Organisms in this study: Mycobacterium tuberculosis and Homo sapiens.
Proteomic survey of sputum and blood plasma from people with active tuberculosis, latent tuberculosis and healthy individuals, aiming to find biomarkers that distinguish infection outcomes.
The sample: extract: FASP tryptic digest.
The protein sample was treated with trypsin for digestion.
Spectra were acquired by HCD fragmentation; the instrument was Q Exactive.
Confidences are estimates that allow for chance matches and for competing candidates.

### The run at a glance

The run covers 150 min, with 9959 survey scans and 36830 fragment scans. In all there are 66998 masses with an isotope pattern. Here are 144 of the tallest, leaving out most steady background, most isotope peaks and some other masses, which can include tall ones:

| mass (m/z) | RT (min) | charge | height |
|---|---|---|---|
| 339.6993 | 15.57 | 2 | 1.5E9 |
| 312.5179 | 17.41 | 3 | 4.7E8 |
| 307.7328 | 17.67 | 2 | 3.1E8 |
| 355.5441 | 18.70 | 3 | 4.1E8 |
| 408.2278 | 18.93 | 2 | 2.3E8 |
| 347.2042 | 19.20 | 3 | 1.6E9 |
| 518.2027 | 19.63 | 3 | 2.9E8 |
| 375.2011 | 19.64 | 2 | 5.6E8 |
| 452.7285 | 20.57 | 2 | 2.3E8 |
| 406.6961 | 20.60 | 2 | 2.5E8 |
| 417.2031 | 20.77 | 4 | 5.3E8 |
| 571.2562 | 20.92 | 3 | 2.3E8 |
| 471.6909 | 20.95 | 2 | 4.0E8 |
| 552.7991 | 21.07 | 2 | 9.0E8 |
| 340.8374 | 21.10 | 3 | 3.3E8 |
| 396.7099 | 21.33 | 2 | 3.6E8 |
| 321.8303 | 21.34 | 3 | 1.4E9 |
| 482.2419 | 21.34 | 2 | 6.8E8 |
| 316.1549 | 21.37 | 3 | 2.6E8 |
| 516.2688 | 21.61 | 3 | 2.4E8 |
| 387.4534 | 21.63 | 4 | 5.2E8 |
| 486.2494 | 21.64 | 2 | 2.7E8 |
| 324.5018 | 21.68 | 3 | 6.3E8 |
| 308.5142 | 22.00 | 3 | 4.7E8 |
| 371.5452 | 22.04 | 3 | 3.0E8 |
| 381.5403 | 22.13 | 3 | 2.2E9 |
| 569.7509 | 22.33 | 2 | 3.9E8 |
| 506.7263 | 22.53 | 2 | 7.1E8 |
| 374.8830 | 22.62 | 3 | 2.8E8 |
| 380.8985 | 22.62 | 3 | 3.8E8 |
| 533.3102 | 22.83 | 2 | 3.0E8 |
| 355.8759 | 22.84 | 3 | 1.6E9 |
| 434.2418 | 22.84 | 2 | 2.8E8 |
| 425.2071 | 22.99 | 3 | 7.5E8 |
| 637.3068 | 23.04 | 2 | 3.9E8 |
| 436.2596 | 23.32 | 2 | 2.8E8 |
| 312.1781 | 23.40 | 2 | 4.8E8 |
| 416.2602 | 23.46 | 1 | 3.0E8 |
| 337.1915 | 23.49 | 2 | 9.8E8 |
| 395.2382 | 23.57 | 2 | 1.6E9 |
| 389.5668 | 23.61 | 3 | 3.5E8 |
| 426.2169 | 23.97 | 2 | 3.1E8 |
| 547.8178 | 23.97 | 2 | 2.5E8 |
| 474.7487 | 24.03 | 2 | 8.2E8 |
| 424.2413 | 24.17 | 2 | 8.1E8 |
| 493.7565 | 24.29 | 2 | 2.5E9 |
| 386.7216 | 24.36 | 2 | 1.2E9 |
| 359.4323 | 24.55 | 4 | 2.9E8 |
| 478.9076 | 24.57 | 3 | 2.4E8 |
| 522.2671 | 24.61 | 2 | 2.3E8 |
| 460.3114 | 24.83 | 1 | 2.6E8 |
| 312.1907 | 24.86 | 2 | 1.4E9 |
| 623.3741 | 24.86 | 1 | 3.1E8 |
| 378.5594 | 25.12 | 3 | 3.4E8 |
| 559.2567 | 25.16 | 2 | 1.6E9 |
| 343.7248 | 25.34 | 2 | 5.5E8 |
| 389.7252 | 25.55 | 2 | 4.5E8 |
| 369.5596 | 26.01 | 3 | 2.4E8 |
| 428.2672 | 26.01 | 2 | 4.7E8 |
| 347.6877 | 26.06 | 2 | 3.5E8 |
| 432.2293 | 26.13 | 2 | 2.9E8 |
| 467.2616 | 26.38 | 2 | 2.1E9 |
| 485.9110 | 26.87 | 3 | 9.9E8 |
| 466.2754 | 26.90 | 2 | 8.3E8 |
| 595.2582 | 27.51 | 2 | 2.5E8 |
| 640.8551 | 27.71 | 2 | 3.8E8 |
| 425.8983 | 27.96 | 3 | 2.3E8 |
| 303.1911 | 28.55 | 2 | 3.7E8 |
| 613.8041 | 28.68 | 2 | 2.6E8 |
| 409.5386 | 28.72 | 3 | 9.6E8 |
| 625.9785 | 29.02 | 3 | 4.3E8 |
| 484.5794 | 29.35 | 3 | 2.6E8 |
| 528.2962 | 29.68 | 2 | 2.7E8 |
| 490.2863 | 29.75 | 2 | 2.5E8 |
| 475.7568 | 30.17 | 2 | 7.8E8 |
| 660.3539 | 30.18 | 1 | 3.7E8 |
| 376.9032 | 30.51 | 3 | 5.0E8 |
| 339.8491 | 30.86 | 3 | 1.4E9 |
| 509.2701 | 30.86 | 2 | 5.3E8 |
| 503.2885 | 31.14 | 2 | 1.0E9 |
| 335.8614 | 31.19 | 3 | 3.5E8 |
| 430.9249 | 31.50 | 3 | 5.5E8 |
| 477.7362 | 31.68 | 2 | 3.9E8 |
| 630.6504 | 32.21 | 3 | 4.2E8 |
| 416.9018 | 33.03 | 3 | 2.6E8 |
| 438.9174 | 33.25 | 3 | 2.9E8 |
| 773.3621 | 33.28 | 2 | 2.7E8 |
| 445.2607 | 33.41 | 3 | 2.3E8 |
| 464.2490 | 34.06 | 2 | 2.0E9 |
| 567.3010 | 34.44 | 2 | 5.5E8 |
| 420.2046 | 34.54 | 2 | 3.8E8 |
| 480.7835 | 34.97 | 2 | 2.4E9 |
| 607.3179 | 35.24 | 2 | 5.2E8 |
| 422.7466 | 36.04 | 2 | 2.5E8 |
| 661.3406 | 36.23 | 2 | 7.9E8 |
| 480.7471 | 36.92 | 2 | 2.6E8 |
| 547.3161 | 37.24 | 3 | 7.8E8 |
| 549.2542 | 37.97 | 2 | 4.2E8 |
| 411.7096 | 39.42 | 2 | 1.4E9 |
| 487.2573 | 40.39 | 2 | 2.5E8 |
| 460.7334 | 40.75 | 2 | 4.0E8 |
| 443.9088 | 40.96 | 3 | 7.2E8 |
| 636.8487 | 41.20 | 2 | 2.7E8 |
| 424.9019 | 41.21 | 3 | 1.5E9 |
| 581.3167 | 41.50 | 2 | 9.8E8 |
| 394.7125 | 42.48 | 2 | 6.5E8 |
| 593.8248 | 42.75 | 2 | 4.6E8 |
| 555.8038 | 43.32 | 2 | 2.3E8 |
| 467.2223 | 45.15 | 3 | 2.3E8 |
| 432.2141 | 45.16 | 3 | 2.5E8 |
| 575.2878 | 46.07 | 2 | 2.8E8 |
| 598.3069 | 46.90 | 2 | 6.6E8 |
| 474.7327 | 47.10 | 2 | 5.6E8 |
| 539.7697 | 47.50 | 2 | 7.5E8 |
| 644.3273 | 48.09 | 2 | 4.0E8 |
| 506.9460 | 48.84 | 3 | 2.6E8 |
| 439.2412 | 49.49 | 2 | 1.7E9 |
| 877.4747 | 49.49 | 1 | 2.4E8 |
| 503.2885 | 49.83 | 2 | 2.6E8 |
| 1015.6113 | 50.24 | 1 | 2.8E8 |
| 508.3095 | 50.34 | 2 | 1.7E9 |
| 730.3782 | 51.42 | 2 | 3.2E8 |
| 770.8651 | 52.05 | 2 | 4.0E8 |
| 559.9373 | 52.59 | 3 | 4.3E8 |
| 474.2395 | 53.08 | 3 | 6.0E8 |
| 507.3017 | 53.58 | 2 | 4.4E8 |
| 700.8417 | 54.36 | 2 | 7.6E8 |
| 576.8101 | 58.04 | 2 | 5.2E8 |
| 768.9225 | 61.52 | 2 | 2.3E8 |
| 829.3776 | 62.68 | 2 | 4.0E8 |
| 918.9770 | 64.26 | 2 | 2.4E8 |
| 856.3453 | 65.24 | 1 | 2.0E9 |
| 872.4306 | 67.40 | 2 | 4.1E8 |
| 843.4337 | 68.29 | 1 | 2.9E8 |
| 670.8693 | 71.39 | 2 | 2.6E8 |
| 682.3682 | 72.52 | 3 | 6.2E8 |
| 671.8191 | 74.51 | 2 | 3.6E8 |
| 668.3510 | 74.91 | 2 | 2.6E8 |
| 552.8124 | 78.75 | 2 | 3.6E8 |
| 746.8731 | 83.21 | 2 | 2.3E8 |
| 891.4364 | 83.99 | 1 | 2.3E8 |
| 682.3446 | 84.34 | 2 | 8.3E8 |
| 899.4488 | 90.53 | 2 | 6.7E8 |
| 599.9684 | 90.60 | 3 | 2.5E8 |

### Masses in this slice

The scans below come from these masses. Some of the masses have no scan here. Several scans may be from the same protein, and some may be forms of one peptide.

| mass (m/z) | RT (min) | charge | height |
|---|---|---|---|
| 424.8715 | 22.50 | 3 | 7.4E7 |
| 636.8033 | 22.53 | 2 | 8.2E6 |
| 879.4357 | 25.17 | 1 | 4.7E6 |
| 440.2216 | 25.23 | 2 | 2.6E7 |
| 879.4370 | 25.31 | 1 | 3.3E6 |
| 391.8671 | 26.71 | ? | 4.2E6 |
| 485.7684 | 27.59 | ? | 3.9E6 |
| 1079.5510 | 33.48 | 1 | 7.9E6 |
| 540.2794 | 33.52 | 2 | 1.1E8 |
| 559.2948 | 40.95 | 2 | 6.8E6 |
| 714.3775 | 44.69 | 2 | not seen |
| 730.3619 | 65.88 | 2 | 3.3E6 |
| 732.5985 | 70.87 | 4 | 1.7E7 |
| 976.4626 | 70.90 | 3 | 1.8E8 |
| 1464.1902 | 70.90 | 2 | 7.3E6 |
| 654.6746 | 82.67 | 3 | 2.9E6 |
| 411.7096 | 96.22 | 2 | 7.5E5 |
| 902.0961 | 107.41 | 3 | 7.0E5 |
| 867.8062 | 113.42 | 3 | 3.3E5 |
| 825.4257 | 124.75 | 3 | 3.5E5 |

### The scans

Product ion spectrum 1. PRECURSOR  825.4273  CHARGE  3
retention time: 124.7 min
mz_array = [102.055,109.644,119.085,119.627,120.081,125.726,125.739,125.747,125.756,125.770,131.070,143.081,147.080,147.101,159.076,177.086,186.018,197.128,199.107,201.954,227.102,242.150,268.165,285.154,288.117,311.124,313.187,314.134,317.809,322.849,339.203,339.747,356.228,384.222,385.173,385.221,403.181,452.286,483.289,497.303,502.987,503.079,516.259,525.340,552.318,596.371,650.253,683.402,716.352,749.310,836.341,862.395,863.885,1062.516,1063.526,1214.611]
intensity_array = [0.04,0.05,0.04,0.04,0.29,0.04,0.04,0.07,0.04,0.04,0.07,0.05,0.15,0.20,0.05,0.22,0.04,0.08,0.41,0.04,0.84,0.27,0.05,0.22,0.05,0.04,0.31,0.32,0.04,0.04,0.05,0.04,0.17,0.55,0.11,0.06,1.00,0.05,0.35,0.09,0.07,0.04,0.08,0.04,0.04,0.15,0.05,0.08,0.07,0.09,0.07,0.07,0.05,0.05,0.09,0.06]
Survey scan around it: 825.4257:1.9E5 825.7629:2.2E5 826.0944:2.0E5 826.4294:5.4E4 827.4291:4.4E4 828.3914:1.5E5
Fragment matches: y4 at 403.181 | int PE at 227.102 | b5 at 384.222 | int PE-28 at 199.107 | b6 at 483.289 | int SPE at 314.134 | b4 at 313.187 | imm. F at 120.081 | b3 at 242.150 | y2 at 177.086 | a5 at 356.228 | b7 at 596.371 | y4-18 at 385.173 | int PEEFM(+15.99)V at 749.310 | b8 at 683.402 | y5 at 516.259 | b2 at 143.081 | y2-18 at 159.076 | y3-18 at 288.117 | imm. E at 102.055
Call: AAVAAVLSPEEFM(+15.99)VLLDSVLPESA [90%]
Protein: BPI fold-containing family B member 1 (BPIFB1, Q8TDL5)

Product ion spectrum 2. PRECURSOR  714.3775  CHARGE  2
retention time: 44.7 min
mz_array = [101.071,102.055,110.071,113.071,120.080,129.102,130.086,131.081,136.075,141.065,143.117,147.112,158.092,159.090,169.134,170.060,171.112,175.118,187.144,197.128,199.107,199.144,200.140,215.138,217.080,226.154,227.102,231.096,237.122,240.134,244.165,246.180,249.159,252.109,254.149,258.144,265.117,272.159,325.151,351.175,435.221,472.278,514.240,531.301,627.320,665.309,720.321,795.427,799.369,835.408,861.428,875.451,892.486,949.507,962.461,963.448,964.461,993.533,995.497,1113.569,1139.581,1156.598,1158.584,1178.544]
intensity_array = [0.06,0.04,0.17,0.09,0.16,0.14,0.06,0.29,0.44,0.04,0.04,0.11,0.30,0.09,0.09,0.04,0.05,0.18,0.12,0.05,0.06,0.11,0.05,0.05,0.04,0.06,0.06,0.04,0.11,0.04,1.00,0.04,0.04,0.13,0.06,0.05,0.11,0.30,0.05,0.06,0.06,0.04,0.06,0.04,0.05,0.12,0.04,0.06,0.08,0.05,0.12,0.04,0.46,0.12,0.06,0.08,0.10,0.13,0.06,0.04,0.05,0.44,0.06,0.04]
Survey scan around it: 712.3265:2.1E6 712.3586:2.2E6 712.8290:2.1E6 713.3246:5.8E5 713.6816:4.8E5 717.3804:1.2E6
Fragment matches: a2 at 244.165 | y8 at 892.486 | imm. Y at 136.075 | y10 at 1156.598 | y1-17 at 158.092 | b2 at 272.159 | a1 at 131.081 | y1 at 175.118 | y9 at 993.533 | int YT at 265.117 | int YT-28 at 237.122 | b3 at 435.221 | b2-18 at 254.149 | int TP at 199.107 | y7 at 795.427 | int TP-28 at 171.112 | y10-17 at 1139.581 | y8-17 at 875.451
Call: (+57.02)-TIYTPGSTVLYR [35%]
Protein: Complement C3 (C3, P01024), if the peptide is right

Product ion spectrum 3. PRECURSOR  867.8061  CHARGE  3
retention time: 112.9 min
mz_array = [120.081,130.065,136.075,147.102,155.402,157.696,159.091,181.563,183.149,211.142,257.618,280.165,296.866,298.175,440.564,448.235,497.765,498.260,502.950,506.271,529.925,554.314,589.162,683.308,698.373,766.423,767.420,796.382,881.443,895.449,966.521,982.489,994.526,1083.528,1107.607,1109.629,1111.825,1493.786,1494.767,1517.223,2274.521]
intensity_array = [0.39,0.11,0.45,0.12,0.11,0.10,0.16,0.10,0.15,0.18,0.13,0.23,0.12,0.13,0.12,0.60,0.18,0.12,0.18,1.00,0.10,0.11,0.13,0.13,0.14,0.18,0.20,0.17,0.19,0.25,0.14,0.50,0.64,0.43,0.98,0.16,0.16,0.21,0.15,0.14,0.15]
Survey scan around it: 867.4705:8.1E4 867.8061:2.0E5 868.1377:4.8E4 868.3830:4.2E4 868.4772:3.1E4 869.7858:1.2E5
Fragment matches: none made
Call: unassigned

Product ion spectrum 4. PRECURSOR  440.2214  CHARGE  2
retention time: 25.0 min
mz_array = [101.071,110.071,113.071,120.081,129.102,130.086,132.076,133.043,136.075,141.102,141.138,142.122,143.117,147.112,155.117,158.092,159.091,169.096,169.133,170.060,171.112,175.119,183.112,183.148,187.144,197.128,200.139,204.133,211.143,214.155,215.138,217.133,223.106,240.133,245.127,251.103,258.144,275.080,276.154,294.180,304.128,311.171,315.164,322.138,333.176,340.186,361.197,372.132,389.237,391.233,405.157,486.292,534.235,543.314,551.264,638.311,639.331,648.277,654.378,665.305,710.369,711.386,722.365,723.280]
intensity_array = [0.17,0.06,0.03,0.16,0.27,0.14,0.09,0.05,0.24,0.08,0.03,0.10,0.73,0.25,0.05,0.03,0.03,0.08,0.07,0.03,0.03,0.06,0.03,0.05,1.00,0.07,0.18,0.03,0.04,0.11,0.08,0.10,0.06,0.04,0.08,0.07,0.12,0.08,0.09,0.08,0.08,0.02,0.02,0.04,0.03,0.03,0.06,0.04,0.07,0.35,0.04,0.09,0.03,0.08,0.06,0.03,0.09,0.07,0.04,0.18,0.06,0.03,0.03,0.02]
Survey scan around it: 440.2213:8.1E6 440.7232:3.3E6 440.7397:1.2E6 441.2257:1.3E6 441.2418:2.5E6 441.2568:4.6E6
Fragment matches: a2 at 187.144 | y3 at 391.233 | y1-18 at 129.102 | y1 at 147.112 | y5 at 665.305 | imm. F at 120.081 | y1-17 at 130.086 | b2 at 215.138 | y2 at 294.180 | y5-17 at 648.277 | b2-18 at 197.128 | y4 at 551.264 | imm. C(cam) at 133.043 | int C(+57.02)PF at 405.157 | int NC(+57.02)P at 372.132 | y4-17 at 534.235 | b3-18 at 311.171
Call: TINC(+57.02)PFK [99%]
Protein: Polymeric immunoglobulin receptor (PIGR, P01833)

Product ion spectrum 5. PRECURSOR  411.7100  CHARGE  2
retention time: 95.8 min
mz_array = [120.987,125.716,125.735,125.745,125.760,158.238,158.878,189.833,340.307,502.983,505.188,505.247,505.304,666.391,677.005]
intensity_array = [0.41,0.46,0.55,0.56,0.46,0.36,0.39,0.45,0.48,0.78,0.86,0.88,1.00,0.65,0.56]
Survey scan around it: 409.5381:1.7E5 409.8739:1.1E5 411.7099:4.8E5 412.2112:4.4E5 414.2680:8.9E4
Fragment matches: y4 at 505.304
Call: MGETRTK [55%]
Protein: Plasmid recombination protein (J8J21_20650, A0ABD4Q494, Mycobacterium tuberculosis), if the peptide is right

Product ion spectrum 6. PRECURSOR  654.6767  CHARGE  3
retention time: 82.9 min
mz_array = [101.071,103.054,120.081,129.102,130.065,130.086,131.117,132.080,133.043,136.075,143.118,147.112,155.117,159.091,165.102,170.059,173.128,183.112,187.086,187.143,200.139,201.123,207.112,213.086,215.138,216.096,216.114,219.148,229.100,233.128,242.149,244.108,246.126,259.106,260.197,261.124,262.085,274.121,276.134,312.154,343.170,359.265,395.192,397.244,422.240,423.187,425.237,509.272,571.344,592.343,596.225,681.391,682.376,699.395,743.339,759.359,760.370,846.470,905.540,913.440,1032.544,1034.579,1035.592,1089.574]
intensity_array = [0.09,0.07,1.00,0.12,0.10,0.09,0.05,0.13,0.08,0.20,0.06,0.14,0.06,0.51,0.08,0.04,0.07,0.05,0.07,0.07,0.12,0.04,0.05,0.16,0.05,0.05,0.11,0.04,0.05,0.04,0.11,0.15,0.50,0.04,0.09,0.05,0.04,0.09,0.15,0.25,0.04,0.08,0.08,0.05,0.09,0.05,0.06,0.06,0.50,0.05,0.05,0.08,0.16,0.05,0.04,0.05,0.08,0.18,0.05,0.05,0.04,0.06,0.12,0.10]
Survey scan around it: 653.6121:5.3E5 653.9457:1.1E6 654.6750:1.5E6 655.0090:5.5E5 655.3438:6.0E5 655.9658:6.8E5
Fragment matches: imm. F at 120.081 | imm. W at 159.091 | y5 at 571.344 | int PDV at 312.154 | y7 at 846.470 | int PD at 213.086 | y6-17 at 682.376 | int GW at 244.108 | int FQ at 276.134 | y1 at 147.112 | y1-18 at 129.102 | b2 at 242.149 | int GW-28 at 216.114 | y9 at 1089.574 | y2 at 260.197 | y1-17 at 130.086 | imm. Q at 101.071 | b7 at 760.370 | y3 at 359.265 | y6-18 at 681.391 | int PDVL at 425.237 | int LM(+15.99) at 261.124 | b9-17 at 913.440 | y6 at 699.395 | b7-17 at 743.339 | y8 at 1032.544 | int M(+15.99)N at 262.085
Call: IQLM(+15.99)NSGIGWFQPDVLK [99%]
Protein: BPI fold-containing family B member 1 (BPIFB1, Q8TDL5)

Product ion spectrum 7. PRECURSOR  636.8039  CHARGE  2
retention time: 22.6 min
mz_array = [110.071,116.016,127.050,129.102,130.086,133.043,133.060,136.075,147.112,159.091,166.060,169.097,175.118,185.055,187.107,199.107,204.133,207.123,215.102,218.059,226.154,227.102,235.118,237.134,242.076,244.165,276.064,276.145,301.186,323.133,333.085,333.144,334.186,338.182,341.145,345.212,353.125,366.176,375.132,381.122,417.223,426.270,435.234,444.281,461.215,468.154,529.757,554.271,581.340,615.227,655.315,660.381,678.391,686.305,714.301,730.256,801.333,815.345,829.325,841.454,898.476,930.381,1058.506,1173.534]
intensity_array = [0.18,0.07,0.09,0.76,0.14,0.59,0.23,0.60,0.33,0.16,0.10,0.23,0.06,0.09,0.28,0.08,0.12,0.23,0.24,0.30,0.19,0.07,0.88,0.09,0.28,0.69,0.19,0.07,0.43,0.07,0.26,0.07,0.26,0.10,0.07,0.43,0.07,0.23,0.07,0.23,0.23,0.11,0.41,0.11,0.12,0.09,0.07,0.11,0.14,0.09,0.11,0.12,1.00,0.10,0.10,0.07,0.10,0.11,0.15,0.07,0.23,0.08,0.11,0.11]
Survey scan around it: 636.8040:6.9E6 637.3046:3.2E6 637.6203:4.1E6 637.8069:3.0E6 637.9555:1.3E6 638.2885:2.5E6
Fragment matches: y6 at 678.391 | y1-18 at 129.102 | y2 at 244.165 | imm. Y at 136.075 | imm. C(cam) at 133.043 | y3 at 345.212 | int PHVT at 435.234 | y1 at 147.112 | a2 at 187.107 | int DC(+57.02)G at 333.085 | int PHV at 334.186 | b2 at 215.102 | int C(+57.02)GY at 381.122 | y8 at 898.476 | y2-18 at 226.154 | imm. H at 110.071 | b7 at 829.325 | y5 at 581.340 | y1-17 at 130.086 | y6-18 at 660.381 | y4 at 444.281 | y9 at 1058.506 | y4-18 at 426.270 | y10 at 1173.534 | a7 at 801.333 | int HVT at 338.182 | y7 at 841.454 | b3 at 375.132 | y9^2+ at 529.757
Call: VDC(+57.02)GYPHVTPK [99%]
Protein: Trefoil factor 3 (TFF3, Q07654)

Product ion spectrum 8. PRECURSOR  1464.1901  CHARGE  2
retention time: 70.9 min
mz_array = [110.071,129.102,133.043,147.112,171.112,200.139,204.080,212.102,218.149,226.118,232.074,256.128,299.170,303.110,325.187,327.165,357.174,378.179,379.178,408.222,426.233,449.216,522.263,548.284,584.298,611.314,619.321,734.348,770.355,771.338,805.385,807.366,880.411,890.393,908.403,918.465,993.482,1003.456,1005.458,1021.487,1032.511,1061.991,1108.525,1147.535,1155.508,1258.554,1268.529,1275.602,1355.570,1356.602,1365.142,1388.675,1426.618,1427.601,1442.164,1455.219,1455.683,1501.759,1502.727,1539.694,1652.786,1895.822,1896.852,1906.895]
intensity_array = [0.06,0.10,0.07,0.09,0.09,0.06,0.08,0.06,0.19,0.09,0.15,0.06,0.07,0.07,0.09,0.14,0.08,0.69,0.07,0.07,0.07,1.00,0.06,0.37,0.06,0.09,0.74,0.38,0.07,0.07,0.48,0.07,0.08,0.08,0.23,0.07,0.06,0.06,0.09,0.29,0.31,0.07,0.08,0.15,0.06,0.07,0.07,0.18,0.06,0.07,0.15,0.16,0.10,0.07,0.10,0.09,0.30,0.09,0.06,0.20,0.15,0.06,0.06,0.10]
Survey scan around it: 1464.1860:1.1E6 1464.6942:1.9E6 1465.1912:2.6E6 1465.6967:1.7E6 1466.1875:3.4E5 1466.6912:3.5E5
Fragment matches: y4 at 449.216 | y6 at 619.321 | y3 at 378.179 | y8 at 805.385 | y7 at 734.348 | y5 at 548.284 | y10 at 1032.511 | precursor-17^2+ at 1455.683 | b10 at 1021.487 | b9 at 908.403 | b15 at 1539.694 | y2 at 218.149 | y12 at 1275.602 | y13 at 1388.675 | y11 at 1147.535 | y26^2+ at 1365.142 | b16 at 1652.786 | int AC(+57.02) at 232.074 | b4 at 327.165 | y18 at 1906.895 | b14 at 1426.618 | y1-18 at 129.102 | int PGAV at 325.187 | a2 at 171.112 | b7 at 611.314 | y1 at 147.112 | int PGA at 226.118 | y14 at 1501.759 | b19^2+ at 1005.458 | b9-18 at 890.393 | b11 at 1108.525 | a9 at 880.411 | int AC(+57.02)-28 at 204.080 | int LQD at 357.174 | b8 at 771.338 | y9 at 918.465 | int AC(+57.02)A at 303.110 | a4 at 299.170 | b20^2+ at 1061.991 | y12-17 at 1258.554 | imm. C(cam) at 133.043 | b15^2+ at 770.355 | b5 at 426.233 | b5-18 at 408.222 | b3 at 256.128 | imm. H at 110.071 | y2-18 at 200.139 | b6-18 at 522.263 | b13 at 1355.570
Call: TPGAVNAC(+57.02)HLSC(+57.02)SALLQDNIADAVAC(+57.02)AK [99%]
Protein: Lysozyme C (LYZ, P61626)

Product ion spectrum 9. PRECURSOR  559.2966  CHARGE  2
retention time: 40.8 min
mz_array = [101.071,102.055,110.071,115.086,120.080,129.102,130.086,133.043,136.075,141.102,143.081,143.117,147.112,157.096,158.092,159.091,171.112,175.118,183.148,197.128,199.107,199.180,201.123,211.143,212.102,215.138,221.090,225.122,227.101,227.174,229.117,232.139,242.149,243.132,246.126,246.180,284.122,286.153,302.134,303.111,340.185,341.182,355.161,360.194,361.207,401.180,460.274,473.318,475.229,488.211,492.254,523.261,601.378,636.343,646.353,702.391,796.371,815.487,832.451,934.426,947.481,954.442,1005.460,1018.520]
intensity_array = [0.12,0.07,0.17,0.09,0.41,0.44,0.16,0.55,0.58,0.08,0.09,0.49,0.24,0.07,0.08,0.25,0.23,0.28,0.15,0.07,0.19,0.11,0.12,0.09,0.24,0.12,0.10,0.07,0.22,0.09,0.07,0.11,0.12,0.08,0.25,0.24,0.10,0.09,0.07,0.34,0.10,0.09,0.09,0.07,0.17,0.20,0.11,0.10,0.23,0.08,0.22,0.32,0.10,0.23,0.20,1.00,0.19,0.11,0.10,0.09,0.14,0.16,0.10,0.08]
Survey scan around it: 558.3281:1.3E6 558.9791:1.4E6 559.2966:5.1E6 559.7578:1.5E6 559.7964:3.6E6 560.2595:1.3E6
Fragment matches: a2 at 143.117 | y1-18 at 129.102 | imm. W at 159.091 | y2 at 246.180 | y1 at 147.112 | b2 at 171.112 | int WVD at 401.180 | y5 at 646.353 | y3 at 361.207 | y1-17 at 130.086 | y8 at 947.481 | y4 at 460.274 | int DSV-18 at 284.122 | y7 at 832.451 | b4-18 at 355.161 | y9 at 1018.520 | int DSVW at 488.211 | int DSV at 302.134
Call: VADSVWVDVK [99%]
Protein: Complement C3 (C3, P01024)

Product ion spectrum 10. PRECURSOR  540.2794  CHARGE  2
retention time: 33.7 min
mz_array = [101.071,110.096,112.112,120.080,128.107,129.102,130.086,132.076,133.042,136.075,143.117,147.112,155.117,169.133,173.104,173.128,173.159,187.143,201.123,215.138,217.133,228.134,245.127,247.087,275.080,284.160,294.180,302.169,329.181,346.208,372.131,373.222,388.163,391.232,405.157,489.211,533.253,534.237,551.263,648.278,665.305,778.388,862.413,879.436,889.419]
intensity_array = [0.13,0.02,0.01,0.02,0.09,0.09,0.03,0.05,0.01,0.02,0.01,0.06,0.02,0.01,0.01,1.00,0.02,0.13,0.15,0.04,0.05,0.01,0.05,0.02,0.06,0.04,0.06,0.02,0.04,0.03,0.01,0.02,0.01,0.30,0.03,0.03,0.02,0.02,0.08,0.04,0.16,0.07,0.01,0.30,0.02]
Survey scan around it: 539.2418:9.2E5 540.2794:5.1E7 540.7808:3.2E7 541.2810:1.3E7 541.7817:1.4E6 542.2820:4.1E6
Compared with scan 4, the neutral mass is about 200.12 Da heavier. Shared peaks include that scan's y1, y2, y3, y4 and y5.
Fragment matches: a2 at 173.128 | y7 at 879.436 | y3 at 391.232 | y5 at 665.305 | b2 at 201.123 | int TI-28 at 187.143 | y1-18 at 129.102 | y4 at 551.263 | y6 at 778.388 | y1 at 147.112 | y2 at 294.180 | int NC(+57.02) at 275.080 | int PF-28 at 217.133 | int PF at 245.127 | int TI at 215.138 | y5-17 at 648.278 | b3-18 at 284.160 | int TIN at 329.181 | int TINC(+57.02) at 489.211 | int C(+57.02)PF at 405.157 | y1-17 at 130.086 | y4-18 at 533.253 | y3-18 at 373.222 | y4-17 at 534.237 | b3 at 302.169 | imm. F at 120.080 | int NC(+57.02)-28 at 247.087 | imm. C(cam) at 133.042 | y7-17 at 862.413 | int IN at 228.134 | int NC(+57.02)P at 372.131 | int INC(+57.02) at 388.163
Call: TVTINC(+57.02)PFK [99%]
Protein: Polymeric immunoglobulin receptor (PIGR, P01833)

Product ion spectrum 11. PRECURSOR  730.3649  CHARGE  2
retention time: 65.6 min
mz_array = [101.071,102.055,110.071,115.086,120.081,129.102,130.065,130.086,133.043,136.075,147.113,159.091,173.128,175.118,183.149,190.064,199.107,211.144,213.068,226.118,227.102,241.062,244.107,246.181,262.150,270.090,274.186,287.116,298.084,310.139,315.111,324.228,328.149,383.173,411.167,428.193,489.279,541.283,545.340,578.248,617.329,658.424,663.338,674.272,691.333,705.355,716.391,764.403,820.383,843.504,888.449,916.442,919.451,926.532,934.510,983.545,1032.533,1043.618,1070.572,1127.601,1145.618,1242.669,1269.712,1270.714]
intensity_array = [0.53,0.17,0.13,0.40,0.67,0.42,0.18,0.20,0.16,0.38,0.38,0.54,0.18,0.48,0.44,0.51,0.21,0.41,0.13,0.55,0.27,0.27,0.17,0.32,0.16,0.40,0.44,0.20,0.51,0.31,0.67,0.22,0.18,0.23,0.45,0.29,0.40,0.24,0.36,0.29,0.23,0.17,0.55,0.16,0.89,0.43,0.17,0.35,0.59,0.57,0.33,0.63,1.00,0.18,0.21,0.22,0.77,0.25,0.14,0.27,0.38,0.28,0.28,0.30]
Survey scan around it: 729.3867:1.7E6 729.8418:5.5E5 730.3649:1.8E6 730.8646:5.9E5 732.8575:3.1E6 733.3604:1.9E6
Fragment matches: y8 at 919.451 | y9 at 1032.533 | b2 at 315.111 | y7 at 820.383 | imm. W at 159.091 | a1 at 190.064 | y6 at 705.355 | y1-18 at 129.102 | y4 at 489.279 | y10 at 1145.618 | y1 at 147.113 | y2 at 246.181 | b3 at 428.193 | y11 at 1242.669 | y10-18 at 1127.601 | b4 at 541.283 | int PLL at 324.228 | y1-17 at 130.086 | a2 at 287.116 | imm. E at 102.055 | imm. C(cam) at 133.043
Call: (+57.02)-C(+57.02)PLLVDSEGWVK [85%]
Protein: Polymeric immunoglobulin receptor (PIGR, P01833)

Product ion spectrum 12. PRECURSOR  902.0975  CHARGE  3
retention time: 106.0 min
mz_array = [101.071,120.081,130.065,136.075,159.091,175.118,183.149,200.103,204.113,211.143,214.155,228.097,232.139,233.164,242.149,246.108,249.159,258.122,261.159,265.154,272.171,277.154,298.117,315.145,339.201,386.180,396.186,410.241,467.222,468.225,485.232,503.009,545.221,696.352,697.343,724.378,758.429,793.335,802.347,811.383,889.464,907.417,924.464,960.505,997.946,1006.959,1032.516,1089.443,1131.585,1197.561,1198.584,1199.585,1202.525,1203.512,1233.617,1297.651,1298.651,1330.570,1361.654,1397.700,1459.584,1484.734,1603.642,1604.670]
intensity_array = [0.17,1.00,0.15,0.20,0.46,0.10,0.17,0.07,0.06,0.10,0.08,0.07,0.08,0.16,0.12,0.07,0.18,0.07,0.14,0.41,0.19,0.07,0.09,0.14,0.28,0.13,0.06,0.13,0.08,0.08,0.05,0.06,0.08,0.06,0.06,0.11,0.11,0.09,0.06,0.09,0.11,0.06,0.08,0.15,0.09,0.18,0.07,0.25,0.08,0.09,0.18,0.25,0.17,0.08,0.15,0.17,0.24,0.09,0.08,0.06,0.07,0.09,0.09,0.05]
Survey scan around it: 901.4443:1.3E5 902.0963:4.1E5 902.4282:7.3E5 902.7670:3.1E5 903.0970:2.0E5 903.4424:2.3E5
Fragment matches: imm. F at 120.081 | imm. W at 159.091 | y2 at 265.154 | int PIQ at 339.201 | b10 at 1089.443 | imm. Y at 136.075 | a2 at 249.159 | b19^2+ at 1006.959 | b11 at 1202.525 | imm. Q at 101.071 | int PIQA at 410.241 | int QAW at 386.180 | int PIQAWQ at 724.378 | b15-18^2+ at 793.335 | b19-18^2+ at 997.946 | b12 at 1330.570 | y13-18 at 1484.734 | b10^2+ at 545.221 | b2 at 277.154 | b17^2+ at 907.417 | b15^2+ at 802.347
Call: YLC(+57.02)GAHSDGQLQEGSPIQAWQLFV [90%]
Protein: Polymeric immunoglobulin receptor (PIGR, P01833)

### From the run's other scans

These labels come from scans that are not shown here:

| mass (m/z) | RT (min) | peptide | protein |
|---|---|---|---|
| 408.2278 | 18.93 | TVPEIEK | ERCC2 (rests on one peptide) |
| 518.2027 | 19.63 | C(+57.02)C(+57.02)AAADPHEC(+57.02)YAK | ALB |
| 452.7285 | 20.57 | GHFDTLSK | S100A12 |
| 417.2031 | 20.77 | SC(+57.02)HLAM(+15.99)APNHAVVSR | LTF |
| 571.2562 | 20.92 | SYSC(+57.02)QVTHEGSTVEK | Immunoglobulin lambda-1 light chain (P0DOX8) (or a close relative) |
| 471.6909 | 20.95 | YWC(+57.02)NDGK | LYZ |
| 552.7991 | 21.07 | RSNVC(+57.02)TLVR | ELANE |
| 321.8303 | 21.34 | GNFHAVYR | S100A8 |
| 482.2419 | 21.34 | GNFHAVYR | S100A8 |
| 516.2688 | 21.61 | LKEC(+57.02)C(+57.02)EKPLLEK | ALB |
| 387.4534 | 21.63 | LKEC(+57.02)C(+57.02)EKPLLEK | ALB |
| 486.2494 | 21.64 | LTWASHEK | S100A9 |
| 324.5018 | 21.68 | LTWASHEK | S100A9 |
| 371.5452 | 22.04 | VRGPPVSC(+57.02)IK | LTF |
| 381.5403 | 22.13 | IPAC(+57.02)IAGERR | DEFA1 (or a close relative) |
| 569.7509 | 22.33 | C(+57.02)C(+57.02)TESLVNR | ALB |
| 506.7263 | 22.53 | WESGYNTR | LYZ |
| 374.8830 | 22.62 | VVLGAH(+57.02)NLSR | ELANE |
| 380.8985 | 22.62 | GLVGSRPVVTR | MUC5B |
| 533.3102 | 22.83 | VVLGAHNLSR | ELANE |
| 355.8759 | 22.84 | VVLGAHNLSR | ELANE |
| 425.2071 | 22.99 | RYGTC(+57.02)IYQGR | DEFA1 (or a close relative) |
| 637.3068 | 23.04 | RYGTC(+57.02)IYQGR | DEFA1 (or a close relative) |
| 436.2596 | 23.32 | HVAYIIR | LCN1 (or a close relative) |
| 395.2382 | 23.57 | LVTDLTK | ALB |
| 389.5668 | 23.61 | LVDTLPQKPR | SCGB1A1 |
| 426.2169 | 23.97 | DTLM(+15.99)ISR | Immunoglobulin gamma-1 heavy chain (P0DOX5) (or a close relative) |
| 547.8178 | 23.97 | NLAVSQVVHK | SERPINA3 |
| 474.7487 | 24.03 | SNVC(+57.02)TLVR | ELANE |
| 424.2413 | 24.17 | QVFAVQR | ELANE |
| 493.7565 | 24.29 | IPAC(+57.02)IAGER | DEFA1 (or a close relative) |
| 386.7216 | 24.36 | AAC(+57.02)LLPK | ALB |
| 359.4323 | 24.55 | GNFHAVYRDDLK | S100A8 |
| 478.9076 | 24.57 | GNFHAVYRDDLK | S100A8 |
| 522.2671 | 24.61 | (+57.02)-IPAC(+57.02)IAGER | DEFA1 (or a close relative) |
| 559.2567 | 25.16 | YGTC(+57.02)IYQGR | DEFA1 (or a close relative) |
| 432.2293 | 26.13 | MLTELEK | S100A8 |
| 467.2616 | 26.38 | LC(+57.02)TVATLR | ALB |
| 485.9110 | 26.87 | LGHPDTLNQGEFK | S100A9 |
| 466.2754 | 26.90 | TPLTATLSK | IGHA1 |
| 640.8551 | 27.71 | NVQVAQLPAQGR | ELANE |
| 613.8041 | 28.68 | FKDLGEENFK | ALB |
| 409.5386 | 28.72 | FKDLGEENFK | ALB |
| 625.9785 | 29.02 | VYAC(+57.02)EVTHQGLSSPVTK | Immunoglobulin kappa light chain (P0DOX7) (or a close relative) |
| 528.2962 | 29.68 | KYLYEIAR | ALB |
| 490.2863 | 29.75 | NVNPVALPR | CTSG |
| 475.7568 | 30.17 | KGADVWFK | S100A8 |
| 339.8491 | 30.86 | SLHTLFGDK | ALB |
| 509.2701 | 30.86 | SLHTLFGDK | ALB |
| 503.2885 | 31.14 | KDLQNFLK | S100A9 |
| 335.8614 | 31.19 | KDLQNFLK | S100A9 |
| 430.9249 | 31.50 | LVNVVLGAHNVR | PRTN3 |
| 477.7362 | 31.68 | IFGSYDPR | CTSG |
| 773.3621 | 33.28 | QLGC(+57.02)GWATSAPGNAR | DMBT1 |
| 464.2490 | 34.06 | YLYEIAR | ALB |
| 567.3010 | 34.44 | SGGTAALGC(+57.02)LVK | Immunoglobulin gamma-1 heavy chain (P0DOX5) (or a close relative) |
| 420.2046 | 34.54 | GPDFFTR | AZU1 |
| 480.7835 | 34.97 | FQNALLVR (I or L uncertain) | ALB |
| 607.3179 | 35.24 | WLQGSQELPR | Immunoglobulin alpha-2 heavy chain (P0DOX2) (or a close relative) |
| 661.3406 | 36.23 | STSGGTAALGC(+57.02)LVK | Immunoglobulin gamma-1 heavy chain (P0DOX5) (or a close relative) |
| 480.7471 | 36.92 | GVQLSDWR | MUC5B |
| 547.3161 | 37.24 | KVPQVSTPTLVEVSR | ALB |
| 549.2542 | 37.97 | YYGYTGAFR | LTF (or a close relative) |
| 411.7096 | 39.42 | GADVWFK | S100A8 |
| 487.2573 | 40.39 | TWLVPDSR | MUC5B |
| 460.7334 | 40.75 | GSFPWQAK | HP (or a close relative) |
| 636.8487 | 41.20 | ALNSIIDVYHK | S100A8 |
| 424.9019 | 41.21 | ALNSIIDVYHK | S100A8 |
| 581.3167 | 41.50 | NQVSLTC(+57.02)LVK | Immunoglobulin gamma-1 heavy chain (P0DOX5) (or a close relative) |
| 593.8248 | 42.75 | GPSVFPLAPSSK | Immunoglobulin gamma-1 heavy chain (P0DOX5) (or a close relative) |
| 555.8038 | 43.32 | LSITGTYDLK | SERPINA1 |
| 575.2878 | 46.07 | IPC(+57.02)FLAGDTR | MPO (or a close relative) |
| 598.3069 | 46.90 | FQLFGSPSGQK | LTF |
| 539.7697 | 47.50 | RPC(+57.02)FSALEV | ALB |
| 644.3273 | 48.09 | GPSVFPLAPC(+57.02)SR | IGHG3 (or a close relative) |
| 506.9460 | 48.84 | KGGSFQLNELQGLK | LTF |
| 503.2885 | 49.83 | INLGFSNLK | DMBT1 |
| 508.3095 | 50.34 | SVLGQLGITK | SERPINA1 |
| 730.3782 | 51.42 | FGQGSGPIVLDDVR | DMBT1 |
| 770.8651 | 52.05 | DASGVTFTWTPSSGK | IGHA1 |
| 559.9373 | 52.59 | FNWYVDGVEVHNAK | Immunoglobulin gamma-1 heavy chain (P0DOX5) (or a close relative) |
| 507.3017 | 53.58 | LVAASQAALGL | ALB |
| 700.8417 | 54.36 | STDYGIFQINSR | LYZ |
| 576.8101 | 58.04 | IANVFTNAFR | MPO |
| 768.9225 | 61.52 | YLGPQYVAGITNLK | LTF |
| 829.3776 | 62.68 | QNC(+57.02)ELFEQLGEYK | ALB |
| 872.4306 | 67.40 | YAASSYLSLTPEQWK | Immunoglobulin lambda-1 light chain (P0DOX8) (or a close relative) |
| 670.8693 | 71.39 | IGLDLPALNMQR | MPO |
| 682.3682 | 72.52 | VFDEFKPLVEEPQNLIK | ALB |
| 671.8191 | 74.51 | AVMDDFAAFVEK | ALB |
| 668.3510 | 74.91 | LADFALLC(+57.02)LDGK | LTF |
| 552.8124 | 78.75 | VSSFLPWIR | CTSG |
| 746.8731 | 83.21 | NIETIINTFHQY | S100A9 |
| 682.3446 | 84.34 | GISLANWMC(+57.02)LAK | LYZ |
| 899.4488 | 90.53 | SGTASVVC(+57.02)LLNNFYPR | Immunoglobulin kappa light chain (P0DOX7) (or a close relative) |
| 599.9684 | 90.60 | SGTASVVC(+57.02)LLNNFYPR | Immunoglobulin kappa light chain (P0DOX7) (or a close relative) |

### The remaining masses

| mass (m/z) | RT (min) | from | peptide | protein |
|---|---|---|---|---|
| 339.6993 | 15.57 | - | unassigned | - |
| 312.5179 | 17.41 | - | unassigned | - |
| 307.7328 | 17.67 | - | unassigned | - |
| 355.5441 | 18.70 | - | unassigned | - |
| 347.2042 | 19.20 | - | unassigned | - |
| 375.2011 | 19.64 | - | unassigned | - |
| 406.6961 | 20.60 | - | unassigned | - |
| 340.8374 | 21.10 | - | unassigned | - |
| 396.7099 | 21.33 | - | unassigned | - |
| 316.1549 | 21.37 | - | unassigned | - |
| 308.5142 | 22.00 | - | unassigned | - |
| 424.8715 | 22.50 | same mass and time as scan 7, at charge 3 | VDC(+57.02)GYPHVTPK | TFF3 |
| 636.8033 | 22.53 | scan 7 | VDC(+57.02)GYPHVTPK | TFF3 |
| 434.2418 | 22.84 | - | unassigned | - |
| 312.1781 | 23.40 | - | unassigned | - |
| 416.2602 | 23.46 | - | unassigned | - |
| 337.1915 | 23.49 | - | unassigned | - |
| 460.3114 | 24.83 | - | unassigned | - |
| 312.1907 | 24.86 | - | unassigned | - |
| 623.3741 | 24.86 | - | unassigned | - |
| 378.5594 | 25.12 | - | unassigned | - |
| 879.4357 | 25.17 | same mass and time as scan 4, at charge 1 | TINC(+57.02)PFK | PIGR |
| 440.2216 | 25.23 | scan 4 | TINC(+57.02)PFK | PIGR |
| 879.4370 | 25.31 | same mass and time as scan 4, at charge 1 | TINC(+57.02)PFK | PIGR |
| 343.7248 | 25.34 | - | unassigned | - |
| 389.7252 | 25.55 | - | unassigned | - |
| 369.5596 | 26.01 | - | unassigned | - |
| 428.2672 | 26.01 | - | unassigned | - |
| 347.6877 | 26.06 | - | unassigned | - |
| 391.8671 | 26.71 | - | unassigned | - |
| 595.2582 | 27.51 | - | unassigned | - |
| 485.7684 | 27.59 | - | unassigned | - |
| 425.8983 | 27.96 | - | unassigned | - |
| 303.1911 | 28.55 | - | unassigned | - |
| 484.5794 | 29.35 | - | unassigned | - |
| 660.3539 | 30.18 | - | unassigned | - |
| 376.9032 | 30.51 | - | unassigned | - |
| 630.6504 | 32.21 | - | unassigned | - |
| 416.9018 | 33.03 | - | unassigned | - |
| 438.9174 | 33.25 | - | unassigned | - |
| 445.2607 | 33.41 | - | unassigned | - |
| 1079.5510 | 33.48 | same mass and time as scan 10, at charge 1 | TVTINC(+57.02)PFK | PIGR |
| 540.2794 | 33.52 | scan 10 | TVTINC(+57.02)PFK | PIGR |
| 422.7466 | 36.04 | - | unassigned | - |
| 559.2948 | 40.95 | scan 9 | VADSVWVDVK | C3 |
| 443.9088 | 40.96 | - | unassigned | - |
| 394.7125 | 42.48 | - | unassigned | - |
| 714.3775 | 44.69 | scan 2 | (+57.02)-TIYTPGSTVLYR (only a guess) | C3, if the peptide is right |
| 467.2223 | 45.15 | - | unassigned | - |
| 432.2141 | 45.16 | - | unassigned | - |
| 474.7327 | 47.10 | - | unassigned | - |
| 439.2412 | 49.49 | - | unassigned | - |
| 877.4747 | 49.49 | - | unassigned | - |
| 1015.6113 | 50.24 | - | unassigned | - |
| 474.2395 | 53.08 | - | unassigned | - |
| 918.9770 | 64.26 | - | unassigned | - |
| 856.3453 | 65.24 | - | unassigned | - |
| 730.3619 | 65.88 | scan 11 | (+57.02)-C(+57.02)PLLVDSEGWVK | PIGR |
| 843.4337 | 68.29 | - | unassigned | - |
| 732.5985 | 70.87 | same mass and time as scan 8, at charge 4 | TPGAVNAC(+57.02)HLSC(+57.02)SALLQDNIADAVAC(+57.02)AK | LYZ |
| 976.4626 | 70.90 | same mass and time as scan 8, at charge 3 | TPGAVNAC(+57.02)HLSC(+57.02)SALLQDNIADAVAC(+57.02)AK | LYZ |
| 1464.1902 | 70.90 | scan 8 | TPGAVNAC(+57.02)HLSC(+57.02)SALLQDNIADAVAC(+57.02)AK | LYZ |
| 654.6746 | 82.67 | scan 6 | IQLM(+15.99)NSGIGWFQPDVLK | BPIFB1 |
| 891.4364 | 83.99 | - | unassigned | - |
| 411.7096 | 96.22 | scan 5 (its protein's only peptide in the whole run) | MGETRTK (uncertain) | Plasmid recombination protein (A0ABD4Q494), if the peptide is right (rests on one peptide) |
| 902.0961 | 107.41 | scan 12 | YLC(+57.02)GAHSDGQLQEGSPIQAWQLFV | PIGR |
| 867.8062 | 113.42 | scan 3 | unassigned | - |
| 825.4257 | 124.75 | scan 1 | AAVAAVLSPEEFM(+15.99)VLLDSVLPESA | BPIFB1 |

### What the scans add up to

- Scans 1 and 6: 2 peptides of BPI fold-containing family B member 1 (BPIFB1, Q8TDL5). These scans cover residues 291-314 and 407-423 of its 484 residues.
- Scans 4, 10, 11 and 12: 4 peptides of Polymeric immunoglobulin receptor (PIGR, P01833). These scans cover residues 147-155, 323-346 and 395-406 of its 764 residues.